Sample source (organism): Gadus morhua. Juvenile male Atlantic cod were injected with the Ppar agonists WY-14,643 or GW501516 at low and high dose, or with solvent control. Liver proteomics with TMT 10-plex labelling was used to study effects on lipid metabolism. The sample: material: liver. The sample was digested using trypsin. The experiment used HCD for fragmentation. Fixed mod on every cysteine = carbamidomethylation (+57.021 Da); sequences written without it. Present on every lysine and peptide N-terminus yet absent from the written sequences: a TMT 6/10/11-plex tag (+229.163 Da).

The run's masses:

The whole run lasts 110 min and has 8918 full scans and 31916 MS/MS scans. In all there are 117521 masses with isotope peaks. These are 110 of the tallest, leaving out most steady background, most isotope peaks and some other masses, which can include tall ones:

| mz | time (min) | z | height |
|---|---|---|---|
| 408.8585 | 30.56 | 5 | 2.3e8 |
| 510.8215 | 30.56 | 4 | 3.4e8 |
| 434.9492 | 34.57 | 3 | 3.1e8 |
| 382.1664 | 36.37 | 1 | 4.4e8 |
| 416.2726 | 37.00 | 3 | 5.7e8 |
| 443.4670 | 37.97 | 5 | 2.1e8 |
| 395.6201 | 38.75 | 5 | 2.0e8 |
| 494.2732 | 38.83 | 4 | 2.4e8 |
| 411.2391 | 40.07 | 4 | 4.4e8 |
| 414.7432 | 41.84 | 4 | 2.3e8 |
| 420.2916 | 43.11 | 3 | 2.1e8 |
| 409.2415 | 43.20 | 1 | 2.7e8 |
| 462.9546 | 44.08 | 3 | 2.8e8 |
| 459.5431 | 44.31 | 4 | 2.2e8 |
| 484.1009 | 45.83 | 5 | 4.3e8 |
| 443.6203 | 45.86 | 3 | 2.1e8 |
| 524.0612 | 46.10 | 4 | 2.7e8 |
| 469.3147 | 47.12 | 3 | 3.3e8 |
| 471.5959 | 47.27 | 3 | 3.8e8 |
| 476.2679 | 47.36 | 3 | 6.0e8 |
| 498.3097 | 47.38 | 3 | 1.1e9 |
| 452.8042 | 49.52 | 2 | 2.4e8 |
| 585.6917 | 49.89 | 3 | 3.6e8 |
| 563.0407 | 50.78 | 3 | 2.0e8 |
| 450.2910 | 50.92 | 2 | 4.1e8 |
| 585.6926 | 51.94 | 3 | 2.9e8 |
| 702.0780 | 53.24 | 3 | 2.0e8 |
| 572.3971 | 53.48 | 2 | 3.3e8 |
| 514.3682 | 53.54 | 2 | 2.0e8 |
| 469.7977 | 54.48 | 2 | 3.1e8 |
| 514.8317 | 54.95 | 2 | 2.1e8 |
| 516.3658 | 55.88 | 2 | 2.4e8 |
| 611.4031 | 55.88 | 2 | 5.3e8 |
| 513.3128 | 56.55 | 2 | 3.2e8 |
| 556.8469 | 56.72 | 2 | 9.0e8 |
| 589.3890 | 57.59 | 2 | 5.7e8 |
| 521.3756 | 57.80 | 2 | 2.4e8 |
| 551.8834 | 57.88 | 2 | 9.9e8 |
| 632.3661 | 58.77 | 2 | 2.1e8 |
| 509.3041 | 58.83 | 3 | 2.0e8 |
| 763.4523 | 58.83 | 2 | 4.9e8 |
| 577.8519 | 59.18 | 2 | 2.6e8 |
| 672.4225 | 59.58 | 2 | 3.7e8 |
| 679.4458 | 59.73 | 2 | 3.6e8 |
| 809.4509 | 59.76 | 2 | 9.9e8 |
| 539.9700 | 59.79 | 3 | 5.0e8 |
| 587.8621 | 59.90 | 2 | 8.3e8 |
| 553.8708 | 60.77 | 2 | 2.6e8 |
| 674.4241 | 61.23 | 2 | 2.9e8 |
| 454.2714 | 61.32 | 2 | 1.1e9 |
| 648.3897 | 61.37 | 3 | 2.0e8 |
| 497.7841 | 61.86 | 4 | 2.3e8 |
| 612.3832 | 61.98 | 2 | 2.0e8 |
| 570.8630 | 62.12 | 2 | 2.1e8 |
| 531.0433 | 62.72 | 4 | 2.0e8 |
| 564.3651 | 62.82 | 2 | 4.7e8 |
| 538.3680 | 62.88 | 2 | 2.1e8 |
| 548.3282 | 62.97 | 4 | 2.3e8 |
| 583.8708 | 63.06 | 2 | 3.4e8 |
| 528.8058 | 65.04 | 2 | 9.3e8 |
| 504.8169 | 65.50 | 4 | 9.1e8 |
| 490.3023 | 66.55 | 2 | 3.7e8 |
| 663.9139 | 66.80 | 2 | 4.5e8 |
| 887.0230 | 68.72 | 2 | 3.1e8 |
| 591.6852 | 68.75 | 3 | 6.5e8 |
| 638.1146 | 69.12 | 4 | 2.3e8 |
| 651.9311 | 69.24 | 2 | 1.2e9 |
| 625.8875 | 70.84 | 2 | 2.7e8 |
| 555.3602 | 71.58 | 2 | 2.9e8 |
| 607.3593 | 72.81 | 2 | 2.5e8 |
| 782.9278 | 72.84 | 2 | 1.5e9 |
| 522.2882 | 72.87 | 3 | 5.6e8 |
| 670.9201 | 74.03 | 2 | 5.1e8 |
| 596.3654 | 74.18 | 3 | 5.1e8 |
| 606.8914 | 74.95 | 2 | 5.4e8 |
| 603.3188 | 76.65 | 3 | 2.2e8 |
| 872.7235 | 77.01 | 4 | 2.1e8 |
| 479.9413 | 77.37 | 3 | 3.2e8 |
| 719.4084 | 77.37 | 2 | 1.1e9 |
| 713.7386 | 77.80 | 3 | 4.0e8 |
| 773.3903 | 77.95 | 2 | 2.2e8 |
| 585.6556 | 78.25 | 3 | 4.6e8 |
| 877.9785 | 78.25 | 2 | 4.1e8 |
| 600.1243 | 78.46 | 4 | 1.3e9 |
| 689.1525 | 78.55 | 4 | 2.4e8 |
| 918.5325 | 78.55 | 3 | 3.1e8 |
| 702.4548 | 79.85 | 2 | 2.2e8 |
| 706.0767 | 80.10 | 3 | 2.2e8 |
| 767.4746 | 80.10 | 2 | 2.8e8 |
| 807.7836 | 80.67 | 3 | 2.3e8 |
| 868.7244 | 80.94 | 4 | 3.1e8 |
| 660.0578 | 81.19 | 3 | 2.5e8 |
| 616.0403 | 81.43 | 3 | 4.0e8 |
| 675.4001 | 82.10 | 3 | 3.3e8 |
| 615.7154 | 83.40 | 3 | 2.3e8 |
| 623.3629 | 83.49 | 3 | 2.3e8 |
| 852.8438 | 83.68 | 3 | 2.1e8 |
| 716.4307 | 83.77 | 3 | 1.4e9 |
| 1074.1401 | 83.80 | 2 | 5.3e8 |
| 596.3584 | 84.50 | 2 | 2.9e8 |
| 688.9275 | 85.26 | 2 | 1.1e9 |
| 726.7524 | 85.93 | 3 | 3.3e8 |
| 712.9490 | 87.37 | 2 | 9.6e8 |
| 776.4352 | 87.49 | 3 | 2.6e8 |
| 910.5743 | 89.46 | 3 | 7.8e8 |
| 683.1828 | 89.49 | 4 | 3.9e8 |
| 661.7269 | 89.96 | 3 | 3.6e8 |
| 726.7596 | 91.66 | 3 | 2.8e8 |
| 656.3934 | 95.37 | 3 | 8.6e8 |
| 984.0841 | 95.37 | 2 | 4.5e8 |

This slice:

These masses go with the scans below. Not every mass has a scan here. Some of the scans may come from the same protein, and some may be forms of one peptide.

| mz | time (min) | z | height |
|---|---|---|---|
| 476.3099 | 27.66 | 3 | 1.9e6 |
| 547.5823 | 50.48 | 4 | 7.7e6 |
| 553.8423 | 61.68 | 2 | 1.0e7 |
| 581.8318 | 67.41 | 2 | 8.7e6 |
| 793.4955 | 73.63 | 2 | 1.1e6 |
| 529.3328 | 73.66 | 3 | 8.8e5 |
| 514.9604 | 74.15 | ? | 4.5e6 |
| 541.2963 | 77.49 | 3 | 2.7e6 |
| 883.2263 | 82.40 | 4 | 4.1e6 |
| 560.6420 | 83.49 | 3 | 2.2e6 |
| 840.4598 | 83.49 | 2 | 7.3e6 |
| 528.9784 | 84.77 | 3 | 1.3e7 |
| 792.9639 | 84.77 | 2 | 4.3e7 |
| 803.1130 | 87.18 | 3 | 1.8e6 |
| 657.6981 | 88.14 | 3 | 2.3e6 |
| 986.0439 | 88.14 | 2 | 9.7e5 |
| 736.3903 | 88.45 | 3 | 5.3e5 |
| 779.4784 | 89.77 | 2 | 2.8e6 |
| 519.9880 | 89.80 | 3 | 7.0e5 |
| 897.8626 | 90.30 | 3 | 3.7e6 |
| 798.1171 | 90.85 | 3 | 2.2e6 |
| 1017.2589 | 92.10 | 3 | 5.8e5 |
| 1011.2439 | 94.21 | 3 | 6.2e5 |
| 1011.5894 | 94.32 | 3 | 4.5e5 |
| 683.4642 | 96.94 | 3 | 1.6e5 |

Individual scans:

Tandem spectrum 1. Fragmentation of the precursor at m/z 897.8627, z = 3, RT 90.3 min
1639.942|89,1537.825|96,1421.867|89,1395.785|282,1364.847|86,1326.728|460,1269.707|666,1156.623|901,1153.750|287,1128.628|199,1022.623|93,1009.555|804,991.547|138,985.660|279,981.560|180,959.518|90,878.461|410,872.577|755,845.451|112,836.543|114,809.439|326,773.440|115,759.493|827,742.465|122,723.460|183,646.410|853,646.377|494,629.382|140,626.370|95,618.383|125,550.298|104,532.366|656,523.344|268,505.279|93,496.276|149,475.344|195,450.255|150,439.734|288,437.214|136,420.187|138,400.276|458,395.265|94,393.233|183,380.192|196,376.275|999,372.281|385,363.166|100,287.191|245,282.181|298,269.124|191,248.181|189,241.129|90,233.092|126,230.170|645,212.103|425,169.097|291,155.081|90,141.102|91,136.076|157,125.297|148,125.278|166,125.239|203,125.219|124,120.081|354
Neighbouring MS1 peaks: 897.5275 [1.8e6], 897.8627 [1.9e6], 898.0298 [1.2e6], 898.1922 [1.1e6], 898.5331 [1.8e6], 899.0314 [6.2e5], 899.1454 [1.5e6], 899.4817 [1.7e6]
Peak labels: imm. F 120.081, imm. Y 136.076, internal-PA-CO 141.102, internal-GP 155.081, internal-PA 169.097, internal-PN 212.103, tag ion 230.170, internal-GPN 269.124, internal-PAI 282.181, y1 376.275, internal-PNPA 380.192, b1 393.233, internal-PAII 395.265, b2 450.255, y2 475.344, y3 532.366, a4 618.383, y4-NH3 629.382, b4 646.377, y4 646.410, y5-NH3 742.465, y5 759.493, b5 809.439, y6 872.577, b6-H2O 878.461, a7 981.560, y7 985.660, b7-H2O 991.547, b7 1009.555, a8 1128.628, y9 1153.750, b8 1156.623, b9 1269.707, b10 1326.728, y11 1364.847, y12 1421.867, b12 1537.825
Candidate sequences:
1) YGPVYSLFIGPNPAIILNGVK via the M+1 peak	99%
Protein: Uncharacterized protein (A0A8C5C527)

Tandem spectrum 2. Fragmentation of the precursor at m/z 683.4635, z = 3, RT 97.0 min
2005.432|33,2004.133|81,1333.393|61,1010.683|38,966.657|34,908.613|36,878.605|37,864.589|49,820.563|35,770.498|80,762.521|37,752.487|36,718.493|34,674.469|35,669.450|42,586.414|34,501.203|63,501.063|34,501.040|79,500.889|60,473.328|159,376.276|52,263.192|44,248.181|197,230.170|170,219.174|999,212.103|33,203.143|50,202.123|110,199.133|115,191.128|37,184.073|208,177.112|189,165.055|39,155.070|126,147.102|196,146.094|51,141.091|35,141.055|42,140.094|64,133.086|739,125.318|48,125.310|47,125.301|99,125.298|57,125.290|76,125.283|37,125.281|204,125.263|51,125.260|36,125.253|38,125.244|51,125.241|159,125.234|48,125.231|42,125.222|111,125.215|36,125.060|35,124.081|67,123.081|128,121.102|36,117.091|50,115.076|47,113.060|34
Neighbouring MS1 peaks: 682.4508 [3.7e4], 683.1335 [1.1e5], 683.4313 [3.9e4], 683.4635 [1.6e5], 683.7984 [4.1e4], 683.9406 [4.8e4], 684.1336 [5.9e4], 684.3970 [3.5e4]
Peak labels: none made
Candidate sequences: not identified

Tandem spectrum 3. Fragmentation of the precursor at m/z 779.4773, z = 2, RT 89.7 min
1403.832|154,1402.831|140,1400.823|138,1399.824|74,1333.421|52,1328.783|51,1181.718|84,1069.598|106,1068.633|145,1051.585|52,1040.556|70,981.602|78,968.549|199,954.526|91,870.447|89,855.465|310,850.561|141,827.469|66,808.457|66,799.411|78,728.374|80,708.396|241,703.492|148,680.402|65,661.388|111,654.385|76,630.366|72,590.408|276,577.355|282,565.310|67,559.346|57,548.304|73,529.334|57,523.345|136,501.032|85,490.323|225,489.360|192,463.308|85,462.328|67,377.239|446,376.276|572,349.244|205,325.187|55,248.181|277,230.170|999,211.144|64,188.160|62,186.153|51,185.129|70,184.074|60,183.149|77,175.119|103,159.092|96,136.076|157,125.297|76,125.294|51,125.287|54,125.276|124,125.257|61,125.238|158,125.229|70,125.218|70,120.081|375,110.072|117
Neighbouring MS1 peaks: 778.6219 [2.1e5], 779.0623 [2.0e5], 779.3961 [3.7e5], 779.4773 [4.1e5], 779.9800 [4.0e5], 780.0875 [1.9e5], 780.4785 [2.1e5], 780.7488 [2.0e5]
Peak labels: imm. F 120.081, tag ion 230.170, a1 349.244, y1 376.276, b1 377.239, a2 462.328, y2 489.360, b2 490.323, b3-H2O 559.346, b3 577.355, y3 590.408, a4 680.402, y4 703.492, b4 708.396, a5 827.469, y5 850.561, b5 855.465, b6 968.549, y6 981.602, b7-H2O 1051.585, y7 1068.633, b7 1069.598, y8 1181.718
Candidate sequences:
1) FLSMFLTLK	99%
Protein: long-chain-fatty-acid--CoA ligase (A0A8C5FV88)

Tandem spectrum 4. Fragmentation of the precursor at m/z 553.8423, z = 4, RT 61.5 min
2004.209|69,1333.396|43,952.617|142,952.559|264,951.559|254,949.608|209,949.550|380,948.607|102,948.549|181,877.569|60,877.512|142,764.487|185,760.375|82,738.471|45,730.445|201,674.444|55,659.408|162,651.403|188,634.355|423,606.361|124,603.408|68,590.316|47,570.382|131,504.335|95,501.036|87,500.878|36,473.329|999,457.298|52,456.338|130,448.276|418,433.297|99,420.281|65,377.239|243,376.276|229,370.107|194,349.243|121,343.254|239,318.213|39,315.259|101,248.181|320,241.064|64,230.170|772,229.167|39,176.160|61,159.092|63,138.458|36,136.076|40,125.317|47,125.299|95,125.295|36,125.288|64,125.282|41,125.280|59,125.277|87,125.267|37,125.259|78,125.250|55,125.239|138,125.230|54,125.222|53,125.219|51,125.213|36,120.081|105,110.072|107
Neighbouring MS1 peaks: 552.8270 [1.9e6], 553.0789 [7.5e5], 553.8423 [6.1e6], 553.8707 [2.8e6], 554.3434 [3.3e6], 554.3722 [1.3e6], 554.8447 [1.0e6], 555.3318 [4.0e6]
Peak labels: none made
Candidate sequences: unidentified

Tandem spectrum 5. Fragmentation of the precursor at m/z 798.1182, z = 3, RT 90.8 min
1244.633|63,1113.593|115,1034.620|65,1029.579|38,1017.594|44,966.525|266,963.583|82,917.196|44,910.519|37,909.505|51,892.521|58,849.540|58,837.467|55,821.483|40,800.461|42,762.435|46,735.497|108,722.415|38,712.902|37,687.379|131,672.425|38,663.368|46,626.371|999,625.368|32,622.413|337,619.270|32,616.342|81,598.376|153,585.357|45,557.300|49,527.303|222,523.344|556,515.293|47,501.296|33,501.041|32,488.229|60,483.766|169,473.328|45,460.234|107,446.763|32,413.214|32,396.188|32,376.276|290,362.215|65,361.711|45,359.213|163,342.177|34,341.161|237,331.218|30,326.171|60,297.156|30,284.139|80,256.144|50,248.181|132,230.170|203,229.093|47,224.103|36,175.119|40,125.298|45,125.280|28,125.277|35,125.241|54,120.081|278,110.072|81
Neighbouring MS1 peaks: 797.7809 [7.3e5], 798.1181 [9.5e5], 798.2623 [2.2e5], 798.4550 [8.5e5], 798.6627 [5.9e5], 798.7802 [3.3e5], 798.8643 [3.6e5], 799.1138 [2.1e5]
Peak labels: imm. F 120.081, internal-NN 229.093, tag ion 230.170, internal-PW-CO 256.144, internal-PW 284.139, a1 331.218, internal-PWG 341.161, internal-NNL 342.177, b1 359.213, y1 376.276, internal-LANN 413.214, internal-PWGF 488.229, y2 523.344, b3 527.303, a4 598.376, internal-PWGFM 619.270, y3 622.413, b4 626.371, y4 735.497, y5 849.540, b6 909.505, y6 963.583, b7 966.525, y7-NH3 1017.594, y7 1034.620, b8 1113.593, b9 1244.633
Candidate sequences:
1) EPAVPWGFMLANNLVFK via the M+1 peak	99%
Protein: long-chain-fatty-acid--CoA ligase (A0A8C5FV88)

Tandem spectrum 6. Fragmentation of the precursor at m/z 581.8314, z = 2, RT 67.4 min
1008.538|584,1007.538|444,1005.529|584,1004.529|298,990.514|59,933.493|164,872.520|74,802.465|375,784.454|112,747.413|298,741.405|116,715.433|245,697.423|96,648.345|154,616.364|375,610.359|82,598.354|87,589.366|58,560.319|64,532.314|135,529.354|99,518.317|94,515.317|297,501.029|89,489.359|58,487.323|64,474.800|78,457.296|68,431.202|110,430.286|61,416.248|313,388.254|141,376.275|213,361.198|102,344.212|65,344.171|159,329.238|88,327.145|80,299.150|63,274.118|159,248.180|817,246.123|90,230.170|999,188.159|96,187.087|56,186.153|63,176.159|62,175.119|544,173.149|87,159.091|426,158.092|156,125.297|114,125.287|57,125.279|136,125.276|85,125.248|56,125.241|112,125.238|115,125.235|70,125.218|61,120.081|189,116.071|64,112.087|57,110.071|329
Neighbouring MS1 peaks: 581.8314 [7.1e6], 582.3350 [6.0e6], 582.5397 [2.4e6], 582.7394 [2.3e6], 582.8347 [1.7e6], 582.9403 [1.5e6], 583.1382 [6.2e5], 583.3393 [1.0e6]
Peak labels: imm. R-NH3 112.087, y1-NH3 158.092, imm. W 159.091, y1 175.119, tag ion 230.170, y2-NH3 344.171, y2 361.198, a1 388.254, b1 416.248, y3-NH3 431.202, a2 487.323, b2 515.317, b3-H2O 598.354, b3 616.364, y5 648.345, b4-H2O 697.423, b4 715.433, y6 747.413, b5-H2O 784.454, b5 802.465
Candidate sequences:
1) WVTVSWR	99%
Protein: long-chain-fatty-acid--CoA ligase (A0A8C5FV88)

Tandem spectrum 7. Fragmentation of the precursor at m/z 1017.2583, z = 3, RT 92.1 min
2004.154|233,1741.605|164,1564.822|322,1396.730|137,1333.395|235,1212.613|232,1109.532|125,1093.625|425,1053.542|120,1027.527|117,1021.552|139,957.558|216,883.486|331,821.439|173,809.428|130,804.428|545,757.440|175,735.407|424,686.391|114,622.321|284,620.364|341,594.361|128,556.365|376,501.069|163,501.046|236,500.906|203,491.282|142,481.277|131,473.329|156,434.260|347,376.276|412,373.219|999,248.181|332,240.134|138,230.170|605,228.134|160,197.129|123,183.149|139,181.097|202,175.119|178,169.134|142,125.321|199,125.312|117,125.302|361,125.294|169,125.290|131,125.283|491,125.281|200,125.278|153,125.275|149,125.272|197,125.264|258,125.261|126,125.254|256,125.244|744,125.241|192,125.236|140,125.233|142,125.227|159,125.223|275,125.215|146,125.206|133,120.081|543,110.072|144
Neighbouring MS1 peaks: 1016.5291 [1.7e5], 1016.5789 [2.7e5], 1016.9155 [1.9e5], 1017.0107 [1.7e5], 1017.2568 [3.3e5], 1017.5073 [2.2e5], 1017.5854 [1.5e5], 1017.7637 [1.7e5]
Peak labels: imm. F 120.081, tag ion 230.170, y1 376.276, b2 434.260, internal-PVLGN 481.277, y3-CH4SO 556.365, internal-PVLGNL 594.361, y3 620.364, y5-CH4SO 757.440, y5 821.439, b7 883.486, y7-CH4SO 957.558, y7 1021.552, b9 1093.625
Candidate sequences:
1) GFPPGPTPLPVLGNLLNLSLSNPM[+15.9949]K via the M+2 peak	75%
Protein: Uncharacterized protein (A0A8C5C527), if the peptide is right

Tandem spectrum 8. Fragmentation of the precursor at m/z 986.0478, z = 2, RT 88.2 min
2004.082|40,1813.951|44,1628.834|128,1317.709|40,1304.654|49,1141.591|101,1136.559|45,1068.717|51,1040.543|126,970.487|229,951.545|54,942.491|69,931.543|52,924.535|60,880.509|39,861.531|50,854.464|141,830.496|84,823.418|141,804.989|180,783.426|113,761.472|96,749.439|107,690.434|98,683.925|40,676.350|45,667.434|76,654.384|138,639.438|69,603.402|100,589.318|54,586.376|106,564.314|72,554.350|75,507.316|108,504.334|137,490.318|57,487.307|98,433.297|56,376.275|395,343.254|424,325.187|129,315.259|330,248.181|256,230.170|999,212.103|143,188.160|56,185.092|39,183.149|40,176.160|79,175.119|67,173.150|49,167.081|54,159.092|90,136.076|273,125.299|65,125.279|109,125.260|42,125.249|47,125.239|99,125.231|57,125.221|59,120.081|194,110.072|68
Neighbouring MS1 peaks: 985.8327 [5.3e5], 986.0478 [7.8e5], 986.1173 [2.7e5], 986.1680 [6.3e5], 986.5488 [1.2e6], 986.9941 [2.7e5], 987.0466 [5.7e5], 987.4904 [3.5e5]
Peak labels: imm. F 120.081, imm. Y 136.076, imm. W 159.092, tag ion 230.170, a1 315.259, internal-PNL 325.187, b1 343.254, y1 376.275, y2 507.316, b3 554.350, a4 639.438, y3 654.384, b4 667.434, y4 783.426, b5 830.496, y5 854.464, b6 931.543, y6 1040.543, y7 1141.591, y8 1304.654, b9 1317.709, y11 1628.834
Candidate sequences:
1) LPNLYTWAEFMK	99%
Protein: long-chain-fatty-acid--CoA ligase (A0A8C5FV88)

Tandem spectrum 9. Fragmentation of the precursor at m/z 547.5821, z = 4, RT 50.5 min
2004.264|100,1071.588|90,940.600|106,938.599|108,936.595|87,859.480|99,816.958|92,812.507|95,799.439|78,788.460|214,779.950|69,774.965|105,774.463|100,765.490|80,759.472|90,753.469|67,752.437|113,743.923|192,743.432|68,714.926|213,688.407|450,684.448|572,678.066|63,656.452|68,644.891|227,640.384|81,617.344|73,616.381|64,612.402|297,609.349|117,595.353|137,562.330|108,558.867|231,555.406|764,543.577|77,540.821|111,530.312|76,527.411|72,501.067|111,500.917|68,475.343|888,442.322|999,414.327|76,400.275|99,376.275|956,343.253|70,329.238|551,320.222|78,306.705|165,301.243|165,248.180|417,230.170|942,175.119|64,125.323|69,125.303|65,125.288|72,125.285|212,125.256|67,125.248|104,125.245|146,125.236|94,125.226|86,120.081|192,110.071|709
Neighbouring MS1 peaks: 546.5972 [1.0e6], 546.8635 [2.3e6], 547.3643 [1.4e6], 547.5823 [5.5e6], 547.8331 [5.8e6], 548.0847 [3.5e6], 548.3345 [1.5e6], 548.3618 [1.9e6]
Peak labels: imm. H 110.071, imm. F 120.081, tag ion 230.170, a1 301.243, y3 2+ 306.705, b1 329.238, y1 376.275, a2 414.327, b2 442.322, y2 475.343, a3 527.411, internal-GDK 530.312, b3 555.406, y5 2+ 558.867, y3 612.402, y6 2+ 616.381, internal-SGDK 617.344, y7 2+ 644.891, a4 656.452, b4 684.448, y8 2+ 688.407, b9 2+ 714.926, y9-H2O 2+ 743.432, y9-NH3 2+ 743.923, y9 2+ 752.437, y4 759.472, b10-NH3 2+ 779.950, b10 2+ 788.460, b5 812.507, y10 2+ 816.958, b8 1071.588
Candidate sequences:
1) VIIEQSGDKFHVK	99%
Protein: Cytosolic fatty-acid binding proteins domain-containing protein (A0A8C5CG14)

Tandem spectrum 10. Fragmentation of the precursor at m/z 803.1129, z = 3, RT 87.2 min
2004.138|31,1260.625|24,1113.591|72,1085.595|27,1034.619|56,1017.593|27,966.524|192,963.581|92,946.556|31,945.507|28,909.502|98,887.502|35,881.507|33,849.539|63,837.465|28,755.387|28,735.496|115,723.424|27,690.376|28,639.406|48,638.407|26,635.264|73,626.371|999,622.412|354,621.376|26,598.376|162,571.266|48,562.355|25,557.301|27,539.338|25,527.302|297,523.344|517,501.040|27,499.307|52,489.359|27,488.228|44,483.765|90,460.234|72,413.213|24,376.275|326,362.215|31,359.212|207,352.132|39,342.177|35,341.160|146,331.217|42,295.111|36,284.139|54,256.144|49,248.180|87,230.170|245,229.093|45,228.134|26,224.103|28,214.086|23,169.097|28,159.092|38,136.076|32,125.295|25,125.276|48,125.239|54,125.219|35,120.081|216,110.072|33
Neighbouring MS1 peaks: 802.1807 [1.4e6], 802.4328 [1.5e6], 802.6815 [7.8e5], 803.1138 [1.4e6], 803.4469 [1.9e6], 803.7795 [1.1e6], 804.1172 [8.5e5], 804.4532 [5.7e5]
Peak labels: imm. F 120.081, imm. W 159.092, internal-PA 169.097, internal-NL 228.134, internal-NN 229.093, tag ion 230.170, internal-PW-CO 256.144, internal-PW 284.139, internal-FM[+15.9949] 295.111, a1 331.217, internal-PWG 341.160, internal-NNL 342.177, internal-GFM[+15.9949] 352.132, b1 359.212, y1 376.275, internal-LANN 413.213, internal-PWGF 488.228, a3 499.307, y2 523.344, b3 527.302, a4 598.376, y3 622.412, b4 626.371, internal-PWGFM[+15.9949] 635.264, b5 723.424, y4 735.496, y5 849.539, a6 881.507, b6 909.502, y6-NH3 946.556, y6 963.581, b7 966.524, y7-NH3 1017.593, y7 1034.619, a8 1085.595, b8 1113.591, b9 1260.625
Candidate sequences:
1) EPAVPWGFM[+15.9949]LANNLVFK	99%
Protein: long-chain-fatty-acid--CoA ligase (A0A8C5FV88)

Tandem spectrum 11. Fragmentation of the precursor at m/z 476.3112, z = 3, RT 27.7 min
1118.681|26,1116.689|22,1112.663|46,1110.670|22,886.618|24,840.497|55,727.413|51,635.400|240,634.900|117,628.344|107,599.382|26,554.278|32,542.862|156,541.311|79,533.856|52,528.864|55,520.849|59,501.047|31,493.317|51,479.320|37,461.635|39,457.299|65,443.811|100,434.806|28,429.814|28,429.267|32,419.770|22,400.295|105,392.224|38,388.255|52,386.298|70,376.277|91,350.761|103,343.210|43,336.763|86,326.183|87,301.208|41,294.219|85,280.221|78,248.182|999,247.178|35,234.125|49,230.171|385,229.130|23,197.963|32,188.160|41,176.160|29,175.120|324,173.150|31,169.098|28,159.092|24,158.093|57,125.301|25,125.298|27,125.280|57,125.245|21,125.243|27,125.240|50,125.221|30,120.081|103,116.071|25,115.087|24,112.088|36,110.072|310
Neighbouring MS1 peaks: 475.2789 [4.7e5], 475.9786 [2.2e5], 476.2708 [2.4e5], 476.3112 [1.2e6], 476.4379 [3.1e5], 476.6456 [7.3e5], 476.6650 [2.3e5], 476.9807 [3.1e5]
Peak labels: imm. R-NH3 112.088, y1-NH3 158.093, y1 175.120, y2-NH3 229.130, tag ion 230.171, b1 2+ 294.219, y3-NH3 326.183, y3 343.210, b2 2+ 350.761, b3 2+ 400.295, b4-H2O 2+ 434.806, b4 2+ 443.811, b6-H2O 2+ 533.856, y5 541.311, b6 2+ 542.862, y6 628.344, y7 727.413, y8 840.497, b4 886.618
Candidate sequences:
1) KLVSPTPAR	99%
Protein: Ig-like domain-containing protein (A0A8C5FLU7)

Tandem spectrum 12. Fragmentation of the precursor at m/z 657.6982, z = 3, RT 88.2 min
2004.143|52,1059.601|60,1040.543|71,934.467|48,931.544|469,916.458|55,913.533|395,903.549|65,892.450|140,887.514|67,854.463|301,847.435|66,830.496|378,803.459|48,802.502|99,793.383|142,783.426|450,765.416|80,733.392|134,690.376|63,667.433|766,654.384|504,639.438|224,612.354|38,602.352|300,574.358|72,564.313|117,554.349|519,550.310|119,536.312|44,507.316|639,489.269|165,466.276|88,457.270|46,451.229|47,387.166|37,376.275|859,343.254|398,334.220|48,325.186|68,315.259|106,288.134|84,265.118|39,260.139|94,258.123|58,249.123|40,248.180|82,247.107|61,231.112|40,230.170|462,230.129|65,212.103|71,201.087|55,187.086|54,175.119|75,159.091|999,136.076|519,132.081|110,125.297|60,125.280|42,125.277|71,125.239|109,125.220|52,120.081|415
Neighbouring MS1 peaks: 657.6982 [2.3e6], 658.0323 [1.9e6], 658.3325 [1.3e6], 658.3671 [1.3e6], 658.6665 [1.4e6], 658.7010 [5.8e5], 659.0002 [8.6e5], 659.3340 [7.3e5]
The same neutral mass as scan 8, at another charge and at about the same time. Recurring here: that scan's b5, b6, y1, y2, y3, y4, y5 and y6.
Peak labels: imm. F 120.081, imm. Y 136.076, imm. W 159.091, internal-AE 201.087, internal-PN 212.103, internal-WA-CO 230.129, tag ion 230.170, internal-YT-H2O 247.107, internal-WA 258.123, internal-TW-CO 260.139, internal-YT 265.118, internal-TW 288.134, a1 315.259, internal-PNL 325.186, b1 343.254, y1 376.275, internal-WAE 387.166, y2 507.316, b3 554.349, a4 639.438, y3 654.384, b4 667.433, y4-H2O 765.416, y4 783.426, a5 802.502, b5 830.496, y5 854.463, a6 903.549, b6-H2O 913.533, b6 931.544, y6 1040.543
Candidate sequences:
1) LPNLYTWAEFMK	99%
Protein: long-chain-fatty-acid--CoA ligase (A0A8C5FV88)

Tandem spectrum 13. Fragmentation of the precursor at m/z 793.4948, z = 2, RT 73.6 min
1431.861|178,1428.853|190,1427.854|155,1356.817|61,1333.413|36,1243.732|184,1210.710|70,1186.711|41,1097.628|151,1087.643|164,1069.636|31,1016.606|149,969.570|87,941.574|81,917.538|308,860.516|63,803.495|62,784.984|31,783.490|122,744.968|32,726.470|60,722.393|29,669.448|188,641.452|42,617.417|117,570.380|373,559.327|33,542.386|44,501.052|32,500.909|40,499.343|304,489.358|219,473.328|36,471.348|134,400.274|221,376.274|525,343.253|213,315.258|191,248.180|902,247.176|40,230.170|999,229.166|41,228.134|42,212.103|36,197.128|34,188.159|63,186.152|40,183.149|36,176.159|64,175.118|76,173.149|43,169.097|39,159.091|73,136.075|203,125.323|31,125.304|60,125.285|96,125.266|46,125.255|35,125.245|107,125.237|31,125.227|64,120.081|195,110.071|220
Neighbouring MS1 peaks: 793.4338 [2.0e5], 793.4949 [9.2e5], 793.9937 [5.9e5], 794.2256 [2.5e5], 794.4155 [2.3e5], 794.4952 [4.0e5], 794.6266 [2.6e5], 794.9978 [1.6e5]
Peak labels: imm. W 159.091, internal-GVA 228.134, tag ion 230.170, a1 315.258, b1 343.253, y1 376.274, b2 400.274, a3 471.348, y2 489.358, b3 499.343, a4 542.386, b4 570.380, y3 617.417, a5 641.452, b5 669.448, b6 726.470, b7 783.490, precursor-NH3 2+ 784.984, y4 803.495, y5 860.516, y6 917.538, a8 941.574, b8 969.570, y7 1016.606, a9 1069.636, y8 1087.643, b9 1097.628, y9 1186.711, b10 1210.710, y10 1243.732
Candidate sequences:
1) IGVAVGGWQIK	99%
Protein: Jacalin-type lectin domain-containing protein (A0A8C5BTA5)

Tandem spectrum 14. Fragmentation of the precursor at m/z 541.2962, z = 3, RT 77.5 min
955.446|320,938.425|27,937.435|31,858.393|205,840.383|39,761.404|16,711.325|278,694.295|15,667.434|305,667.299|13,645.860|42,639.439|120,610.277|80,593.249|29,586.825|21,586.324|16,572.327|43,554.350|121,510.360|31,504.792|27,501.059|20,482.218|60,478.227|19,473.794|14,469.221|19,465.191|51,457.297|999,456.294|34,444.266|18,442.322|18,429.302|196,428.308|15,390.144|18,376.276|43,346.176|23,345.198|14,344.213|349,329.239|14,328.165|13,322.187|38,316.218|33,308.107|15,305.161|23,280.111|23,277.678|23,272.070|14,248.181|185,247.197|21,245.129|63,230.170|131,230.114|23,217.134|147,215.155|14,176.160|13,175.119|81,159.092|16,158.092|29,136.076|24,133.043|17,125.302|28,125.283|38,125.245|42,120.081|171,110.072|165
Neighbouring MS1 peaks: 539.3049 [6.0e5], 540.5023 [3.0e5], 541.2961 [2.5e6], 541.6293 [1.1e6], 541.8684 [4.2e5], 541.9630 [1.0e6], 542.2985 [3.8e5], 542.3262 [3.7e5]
Peak labels: imm. F 120.081, imm. C(cam) 133.043, y1-NH3 158.092, y1 175.119, internal-PF-CO 217.134, internal-TQ 230.114, tag ion 230.170, internal-PF 245.129, internal-CF-CO 280.111, y2-NH3 305.161, internal-CF 308.107, a1 316.218, y2 322.187, internal-PFT-H2O 328.165, b1 344.213, internal-PFT 346.176, internal-TQC 390.144, a2 429.302, b2 457.297, y3-NH3 465.191, y7-H2O 2+ 469.221, y7 2+ 478.227, y3 482.218, b3 554.350, y4-NH3 593.249, y4 610.277, a4 639.439, b4 667.434, y5-NH3 694.295, y5 711.325, y6-H2O 840.383, y6 858.393, y7-H2O 937.435, y7-NH3 938.425, y7 955.446
Candidate sequences:
1) NLPLPFTQCFR	99%
Protein: Uncharacterized protein (A0A8C5C527)

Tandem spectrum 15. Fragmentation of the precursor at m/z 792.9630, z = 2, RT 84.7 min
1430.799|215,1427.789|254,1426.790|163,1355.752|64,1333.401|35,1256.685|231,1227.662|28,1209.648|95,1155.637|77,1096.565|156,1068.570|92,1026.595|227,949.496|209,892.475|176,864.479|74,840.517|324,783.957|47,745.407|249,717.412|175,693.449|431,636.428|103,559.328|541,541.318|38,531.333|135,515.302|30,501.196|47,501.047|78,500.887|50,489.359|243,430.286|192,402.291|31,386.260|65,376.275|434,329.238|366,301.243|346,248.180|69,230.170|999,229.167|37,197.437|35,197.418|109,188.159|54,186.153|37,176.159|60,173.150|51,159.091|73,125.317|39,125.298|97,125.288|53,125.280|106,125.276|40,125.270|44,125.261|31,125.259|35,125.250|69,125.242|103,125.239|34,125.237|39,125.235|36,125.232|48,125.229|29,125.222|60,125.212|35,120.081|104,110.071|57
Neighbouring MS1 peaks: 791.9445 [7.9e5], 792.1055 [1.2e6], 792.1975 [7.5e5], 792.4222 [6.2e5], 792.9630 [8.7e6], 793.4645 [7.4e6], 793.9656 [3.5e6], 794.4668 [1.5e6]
Peak labels: imm. F 120.081, imm. W 159.091, tag ion 230.170, a1 301.243, b1 329.238, y1 376.275, a2 402.291, b2 430.286, y2 489.359, a3 531.333, b3-H2O 541.318, b3 559.328, y3 636.428, y4 693.449, a4 717.412, b4 745.407, precursor-H2O 2+ 783.957, y5 840.517, a5 864.479, b5 892.475, b6 949.496, y6 1026.595, a7 1068.570, b7 1096.565, y7 1155.637, b8 1209.648, y8 1256.685
Candidate sequences:
1) VTEWFGFLK	99%
Protein: Palmitoyl-protein thioesterase 1 (ppt1, A0A8C5BUY0)

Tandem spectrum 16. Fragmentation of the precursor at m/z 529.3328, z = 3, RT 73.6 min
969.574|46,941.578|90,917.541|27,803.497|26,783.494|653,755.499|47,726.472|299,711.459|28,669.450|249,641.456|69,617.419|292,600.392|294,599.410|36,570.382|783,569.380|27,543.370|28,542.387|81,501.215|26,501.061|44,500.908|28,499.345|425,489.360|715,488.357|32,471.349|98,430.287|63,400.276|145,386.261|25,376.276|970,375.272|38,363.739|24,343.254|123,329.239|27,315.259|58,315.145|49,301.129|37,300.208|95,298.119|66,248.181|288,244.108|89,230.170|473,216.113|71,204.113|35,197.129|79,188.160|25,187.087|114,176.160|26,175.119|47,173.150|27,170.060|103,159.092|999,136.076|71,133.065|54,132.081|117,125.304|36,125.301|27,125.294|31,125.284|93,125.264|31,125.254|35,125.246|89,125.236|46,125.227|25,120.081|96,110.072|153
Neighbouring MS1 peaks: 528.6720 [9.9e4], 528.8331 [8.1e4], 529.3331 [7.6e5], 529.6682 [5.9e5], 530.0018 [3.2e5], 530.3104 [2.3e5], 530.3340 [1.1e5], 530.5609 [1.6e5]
Same neutral mass as scan 13, in a different charge state and at about the same time. The peaks in common include that scan's b6, b7, b8, y1, y2, y3, y4 and y6.
Peak labels: imm. W 159.092, internal-GW-CO 216.113, tag ion 230.170, internal-GW 244.108, internal-GGW 301.129, internal-WQ 315.145, a1 315.259, b1 343.254, y1 376.276, b2 400.276, a3 471.349, y2 489.360, b3 499.345, a4 542.387, b4 570.382, y3-H2O 599.410, y3-NH3 600.392, y3 617.419, a5 641.456, b5 669.450, b6 726.472, a7 755.499, b7 783.494, y4 803.497, y6 917.541, a8 941.578, b8 969.574
Candidate sequences:
1) IGVAVGGWQIK	99%
Protein: Jacalin-type lectin domain-containing protein (A0A8C5BTA5)

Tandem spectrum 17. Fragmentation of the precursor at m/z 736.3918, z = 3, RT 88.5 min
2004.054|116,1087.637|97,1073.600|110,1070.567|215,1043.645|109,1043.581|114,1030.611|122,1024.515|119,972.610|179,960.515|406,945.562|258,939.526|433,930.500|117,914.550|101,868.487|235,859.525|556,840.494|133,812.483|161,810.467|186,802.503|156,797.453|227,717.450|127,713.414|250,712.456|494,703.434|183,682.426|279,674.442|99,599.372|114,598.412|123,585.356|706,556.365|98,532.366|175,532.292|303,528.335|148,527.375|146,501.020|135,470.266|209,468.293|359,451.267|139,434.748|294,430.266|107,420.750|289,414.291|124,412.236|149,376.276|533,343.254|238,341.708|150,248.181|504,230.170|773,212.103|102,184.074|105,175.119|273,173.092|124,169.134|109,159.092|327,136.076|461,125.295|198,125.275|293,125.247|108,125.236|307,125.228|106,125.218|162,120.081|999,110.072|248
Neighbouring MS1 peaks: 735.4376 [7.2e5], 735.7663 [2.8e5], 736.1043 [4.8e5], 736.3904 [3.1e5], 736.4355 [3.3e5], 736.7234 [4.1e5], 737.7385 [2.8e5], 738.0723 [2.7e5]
Peak labels: imm. Y 136.076, imm. W 159.092, y1 175.119, tag ion 230.170, b1 343.254, b2 414.291, y4-CH4SO 468.293, b3 528.335, y4 532.292, b4 585.356, y6-CH4SO 682.426, y7-CH4SO 797.453, a6 840.494, b6 868.487, b7 939.526, y8-CH4SO 960.515, y8 1024.515, b8 1070.567, y9-CH4SO 1073.600
Candidate sequences:
1) IANGPWAMLYDTIPM[+15.9949]IR	99%
Protein: Uncharacterized protein (A0A8C5C527)

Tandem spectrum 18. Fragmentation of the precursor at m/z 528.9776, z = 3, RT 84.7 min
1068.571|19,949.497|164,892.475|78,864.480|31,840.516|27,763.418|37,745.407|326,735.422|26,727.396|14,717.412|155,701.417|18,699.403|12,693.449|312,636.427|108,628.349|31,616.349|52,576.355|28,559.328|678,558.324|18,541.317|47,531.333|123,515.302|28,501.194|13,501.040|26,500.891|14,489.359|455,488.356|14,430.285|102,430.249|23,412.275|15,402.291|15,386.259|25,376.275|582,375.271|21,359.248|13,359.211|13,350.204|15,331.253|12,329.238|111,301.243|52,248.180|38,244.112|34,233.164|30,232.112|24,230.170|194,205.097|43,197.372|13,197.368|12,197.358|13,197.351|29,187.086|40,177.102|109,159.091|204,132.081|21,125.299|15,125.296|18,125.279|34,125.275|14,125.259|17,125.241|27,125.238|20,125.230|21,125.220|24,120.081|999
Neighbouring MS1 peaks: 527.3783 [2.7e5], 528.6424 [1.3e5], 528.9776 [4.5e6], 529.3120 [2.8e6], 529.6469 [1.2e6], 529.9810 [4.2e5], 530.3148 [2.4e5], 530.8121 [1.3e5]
The same neutral mass as scan 15, at another charge and at about the same time. The peaks in common include that scan's b4, b5, b6, y1, y2, y3, y4 and y5.
Peak labels: imm. F 120.081, imm. W 159.091, internal-FG-CO 177.102, internal-FG 205.097, tag ion 230.170, a1 301.243, b1 329.238, y1-NH3 359.248, y1 376.275, a2 402.291, b2-H2O 412.275, b2 430.285, y2 489.359, a3 531.333, b3-H2O 541.317, b3 559.328, y3 636.427, y4 693.449, a4 717.412, b4-H2O 727.396, b4 745.407, y5 840.516, a5 864.480, b5 892.475, b6 949.497
Candidate sequences:
1) VTEWFGFLK	99%
Protein: Palmitoyl-protein thioesterase 1 (ppt1, A0A8C5BUY0)

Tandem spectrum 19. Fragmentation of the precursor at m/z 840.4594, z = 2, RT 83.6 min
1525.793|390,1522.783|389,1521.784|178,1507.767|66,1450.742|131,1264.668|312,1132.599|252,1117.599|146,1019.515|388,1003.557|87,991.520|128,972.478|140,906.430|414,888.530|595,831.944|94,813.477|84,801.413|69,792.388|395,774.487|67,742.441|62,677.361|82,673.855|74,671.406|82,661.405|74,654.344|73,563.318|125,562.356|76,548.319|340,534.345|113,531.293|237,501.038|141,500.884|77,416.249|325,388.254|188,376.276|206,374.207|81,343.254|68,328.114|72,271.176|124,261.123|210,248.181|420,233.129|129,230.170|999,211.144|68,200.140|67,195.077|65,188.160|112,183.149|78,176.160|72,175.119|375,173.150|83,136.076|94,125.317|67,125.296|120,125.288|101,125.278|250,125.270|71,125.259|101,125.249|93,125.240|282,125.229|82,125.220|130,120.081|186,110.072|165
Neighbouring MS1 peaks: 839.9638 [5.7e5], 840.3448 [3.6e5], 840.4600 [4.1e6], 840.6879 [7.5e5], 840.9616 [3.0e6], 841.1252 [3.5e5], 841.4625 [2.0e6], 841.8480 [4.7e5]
Peak labels: imm. F 120.081, imm. Y 136.076, y1 175.119, internal-LP-CO 183.149, internal-LP 211.144, tag ion 230.170, internal-PY-CO 233.129, internal-PY 261.123, y2-NH3 271.176, internal-LPY 374.207, a1 388.254, b1 416.249, y4-NH3 531.293, y4 548.319, b2 563.318, y5 661.405, b3 677.361, y6 774.487, b4 792.388, precursor-NH3 2+ 831.944, y7 888.530, b5 906.430, a6 991.520, y8 1003.557, b6 1019.515, y9 1117.599, b7 1132.599, y10 1264.668
Candidate sequences:
1) WFNDNLLPYIR	99%
Protein: Palmitoyl-protein thioesterase 1 (ppt1, A0A8C5BUY0)

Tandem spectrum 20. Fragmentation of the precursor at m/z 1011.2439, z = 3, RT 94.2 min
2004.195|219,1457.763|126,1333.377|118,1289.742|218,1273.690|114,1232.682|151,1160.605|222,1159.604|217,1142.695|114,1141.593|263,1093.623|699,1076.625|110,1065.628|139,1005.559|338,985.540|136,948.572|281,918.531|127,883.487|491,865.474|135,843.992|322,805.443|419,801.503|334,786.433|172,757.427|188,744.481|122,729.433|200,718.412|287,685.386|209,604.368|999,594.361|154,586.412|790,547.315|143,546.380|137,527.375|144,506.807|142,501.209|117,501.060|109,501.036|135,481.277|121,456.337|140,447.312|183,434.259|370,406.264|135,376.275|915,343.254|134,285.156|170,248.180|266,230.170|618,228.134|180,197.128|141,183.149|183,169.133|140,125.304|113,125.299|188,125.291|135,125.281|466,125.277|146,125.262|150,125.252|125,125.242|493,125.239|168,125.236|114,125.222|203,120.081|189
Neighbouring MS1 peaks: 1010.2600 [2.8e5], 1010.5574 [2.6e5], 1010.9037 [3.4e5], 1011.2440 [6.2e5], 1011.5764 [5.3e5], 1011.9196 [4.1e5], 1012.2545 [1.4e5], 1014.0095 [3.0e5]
Peak labels: imm. F 120.081, tag ion 230.170, internal-LGN 285.156, y1 376.275, a2 406.264, b2 434.259, internal-PVLGN 481.277, internal-PVLGNL 594.361, y3 604.368, b5 685.386, y4 718.412, y5 805.443, b7-H2O 865.474, b7 883.487, y6 918.531, y7 1005.559, a9 1065.628, b9 1093.623, y9 1232.682, b11 1289.742
Candidate sequences:
1) GFPPGPTPLPVLGNLLNLSLSNPMK	90%
Protein: Uncharacterized protein (A0A8C5C527)

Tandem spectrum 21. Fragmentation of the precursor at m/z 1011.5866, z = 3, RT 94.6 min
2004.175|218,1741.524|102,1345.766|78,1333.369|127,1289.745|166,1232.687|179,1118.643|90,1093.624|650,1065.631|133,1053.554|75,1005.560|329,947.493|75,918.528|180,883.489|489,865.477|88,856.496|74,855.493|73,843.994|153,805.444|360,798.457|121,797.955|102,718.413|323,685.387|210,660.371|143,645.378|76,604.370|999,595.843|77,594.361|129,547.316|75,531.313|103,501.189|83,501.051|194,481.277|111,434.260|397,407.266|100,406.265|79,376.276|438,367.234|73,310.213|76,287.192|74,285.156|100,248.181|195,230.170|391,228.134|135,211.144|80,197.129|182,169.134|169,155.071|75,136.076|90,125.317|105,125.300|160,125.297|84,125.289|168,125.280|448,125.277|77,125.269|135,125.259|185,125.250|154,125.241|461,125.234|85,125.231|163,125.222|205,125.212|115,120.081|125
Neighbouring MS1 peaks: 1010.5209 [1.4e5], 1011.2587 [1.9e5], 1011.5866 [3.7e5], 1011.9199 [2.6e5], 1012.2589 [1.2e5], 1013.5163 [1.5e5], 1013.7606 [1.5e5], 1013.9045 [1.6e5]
Peak labels: imm. F 120.081, internal-PV-CO 169.134, internal-PV 197.129, internal-PL 211.144, internal-NL 228.134, tag ion 230.170, internal-LGN 285.156, b1 287.192, internal-LPV 310.213, internal-PVLG 367.234, y1 376.276, a2 406.265, internal-PLPV 407.266, b2 434.260, internal-PVLGN 481.277, b3 531.313, internal-PVLGNL 594.361, y3 604.370, b5 685.387, y4 718.413, y5 805.444, a7 855.493, a7 M+1 856.496, b7-H2O 865.477, b7 883.489, y6 918.528, y7 1005.560, a9 1065.631, b9 1093.624, y8 1118.643, y9 1232.687, b11 1289.745, y10 1345.766
Candidate sequences:
1) GFPPGPTPLPVLGNLLNLSLSNPMK via the M+1 peak	99%
Protein: Uncharacterized protein (A0A8C5C527)

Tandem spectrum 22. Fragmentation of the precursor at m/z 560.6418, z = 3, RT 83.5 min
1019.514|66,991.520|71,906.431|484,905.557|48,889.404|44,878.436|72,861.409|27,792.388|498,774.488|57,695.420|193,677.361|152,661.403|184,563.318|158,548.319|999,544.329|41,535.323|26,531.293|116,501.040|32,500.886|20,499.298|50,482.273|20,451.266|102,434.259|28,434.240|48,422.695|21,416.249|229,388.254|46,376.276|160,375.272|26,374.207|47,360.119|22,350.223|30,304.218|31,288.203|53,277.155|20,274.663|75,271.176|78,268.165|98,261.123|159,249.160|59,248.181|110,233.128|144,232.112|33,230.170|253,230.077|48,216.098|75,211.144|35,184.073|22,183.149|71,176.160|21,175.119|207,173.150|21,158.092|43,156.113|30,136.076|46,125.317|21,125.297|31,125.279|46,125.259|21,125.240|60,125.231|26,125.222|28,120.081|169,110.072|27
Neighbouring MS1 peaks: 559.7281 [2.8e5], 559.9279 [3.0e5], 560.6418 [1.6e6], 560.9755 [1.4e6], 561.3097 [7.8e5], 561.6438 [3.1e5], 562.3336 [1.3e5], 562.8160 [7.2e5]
Same neutral mass as scan 19, at another charge and at about the same time. Shared peaks include scan 19's b3, b4, b5, b6, y1, y4, y5 and y6.
Peak labels: imm. F 120.081, imm. Y 136.076, y1-NH3 158.092, y1 175.119, internal-LP-CO 183.149, internal-LP 211.144, internal-ND 230.077, tag ion 230.170, internal-PY-CO 233.128, internal-YI-CO 249.160, internal-PY 261.123, y2-NH3 271.176, y4 2+ 274.663, internal-YI 277.155, y2 288.203, internal-LPY 374.207, a1 388.254, b1 416.249, y3-NH3 434.240, y3 451.266, y4-NH3 531.293, a2 535.323, y4 548.319, b2 563.318, y5 661.403, b3 677.361, y6 774.488, b4 792.388, a5 878.436, b5-NH3 889.404, b5 906.431, a6 991.520, b6 1019.514
Candidate sequences:
1) WFNDNLLPYIR	99%
Protein: Palmitoyl-protein thioesterase 1 (ppt1, A0A8C5BUY0)

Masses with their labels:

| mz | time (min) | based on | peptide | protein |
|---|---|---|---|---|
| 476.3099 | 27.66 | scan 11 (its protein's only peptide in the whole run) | KLVSPTPAR | Ig-like domain-containing protein (A0A8C5FLU7) (rests on one peptide) |
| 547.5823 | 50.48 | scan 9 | VIIEQSGDKFHVK | Cytosolic fatty-acid binding proteins domain-containing protein (A0A8C5CG14) |
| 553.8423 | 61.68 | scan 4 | unknown | - |
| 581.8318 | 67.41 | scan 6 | WVTVSWR | long-chain-fatty-acid--CoA ligase (A0A8C5FV88) |
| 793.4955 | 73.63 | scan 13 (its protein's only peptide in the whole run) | IGVAVGGWQIK | Jacalin-type lectin domain-containing protein (A0A8C5BTA5) (rests on one peptide) |
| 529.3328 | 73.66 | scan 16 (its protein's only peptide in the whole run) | IGVAVGGWQIK | Jacalin-type lectin domain-containing protein (A0A8C5BTA5) (rests on one peptide) |
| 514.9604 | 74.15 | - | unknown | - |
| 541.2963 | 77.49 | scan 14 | NLPLPFTQCFR | Uncharacterized protein (A0A8C5C527) |
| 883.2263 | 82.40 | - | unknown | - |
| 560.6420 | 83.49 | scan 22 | WFNDNLLPYIR | ppt1 |
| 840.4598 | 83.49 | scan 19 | WFNDNLLPYIR | ppt1 |
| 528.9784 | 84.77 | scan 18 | VTEWFGFLK | ppt1 |
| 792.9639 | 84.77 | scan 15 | VTEWFGFLK | ppt1 |
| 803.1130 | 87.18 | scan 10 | EPAVPWGFM[+15.9949]LANNLVFK | long-chain-fatty-acid--CoA ligase (A0A8C5FV88) |
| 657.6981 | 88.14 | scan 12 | LPNLYTWAEFMK | long-chain-fatty-acid--CoA ligase (A0A8C5FV88) |
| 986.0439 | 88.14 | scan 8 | LPNLYTWAEFMK | long-chain-fatty-acid--CoA ligase (A0A8C5FV88) |
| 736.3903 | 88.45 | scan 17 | IANGPWAMLYDTIPM[+15.9949]IR | Uncharacterized protein (A0A8C5C527) |
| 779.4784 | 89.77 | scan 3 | FLSMFLTLK | long-chain-fatty-acid--CoA ligase (A0A8C5FV88) |
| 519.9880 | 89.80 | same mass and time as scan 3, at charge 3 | FLSMFLTLK | long-chain-fatty-acid--CoA ligase (A0A8C5FV88) |
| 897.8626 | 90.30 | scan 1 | YGPVYSLFIGPNPAIILNGVK via the M+1 peak | Uncharacterized protein (A0A8C5C527) |
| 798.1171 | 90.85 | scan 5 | EPAVPWGFMLANNLVFK via the M+1 peak | long-chain-fatty-acid--CoA ligase (A0A8C5FV88) |
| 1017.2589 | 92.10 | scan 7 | GFPPGPTPLPVLGNLLNLSLSNPM[+15.9949]K via the M+2 peak (uncertain) | Uncharacterized protein (A0A8C5C527), if the peptide is right |
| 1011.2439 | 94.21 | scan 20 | GFPPGPTPLPVLGNLLNLSLSNPMK | Uncharacterized protein (A0A8C5C527) |
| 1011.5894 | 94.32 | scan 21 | GFPPGPTPLPVLGNLLNLSLSNPMK via the M+1 peak | Uncharacterized protein (A0A8C5C527) |
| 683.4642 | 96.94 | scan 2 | unknown | - |

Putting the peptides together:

- Scans 1, 14, 17, 20 and 21: 4 peptides of Uncharacterized protein (A0A8C5C527). These scans cover residues 109-133, 142-162 and 289-316 of its 577 residues. Scan 7 may belong here too.
- Scans 3, 5, 6, 8, 10 and 12: 4 peptides of long-chain-fatty-acid--CoA ligase (A0A8C5FV88). These scans cover residues 128-134, 241-252, 414-430 and 602-610 of its 722 residues.
- Scans 15, 18, 19 and 22: 2 peptides of Palmitoyl-protein thioesterase 1 (ppt1, A0A8C5BUY0). These scans cover residues 283-291 and 339-349 of its 349 residues.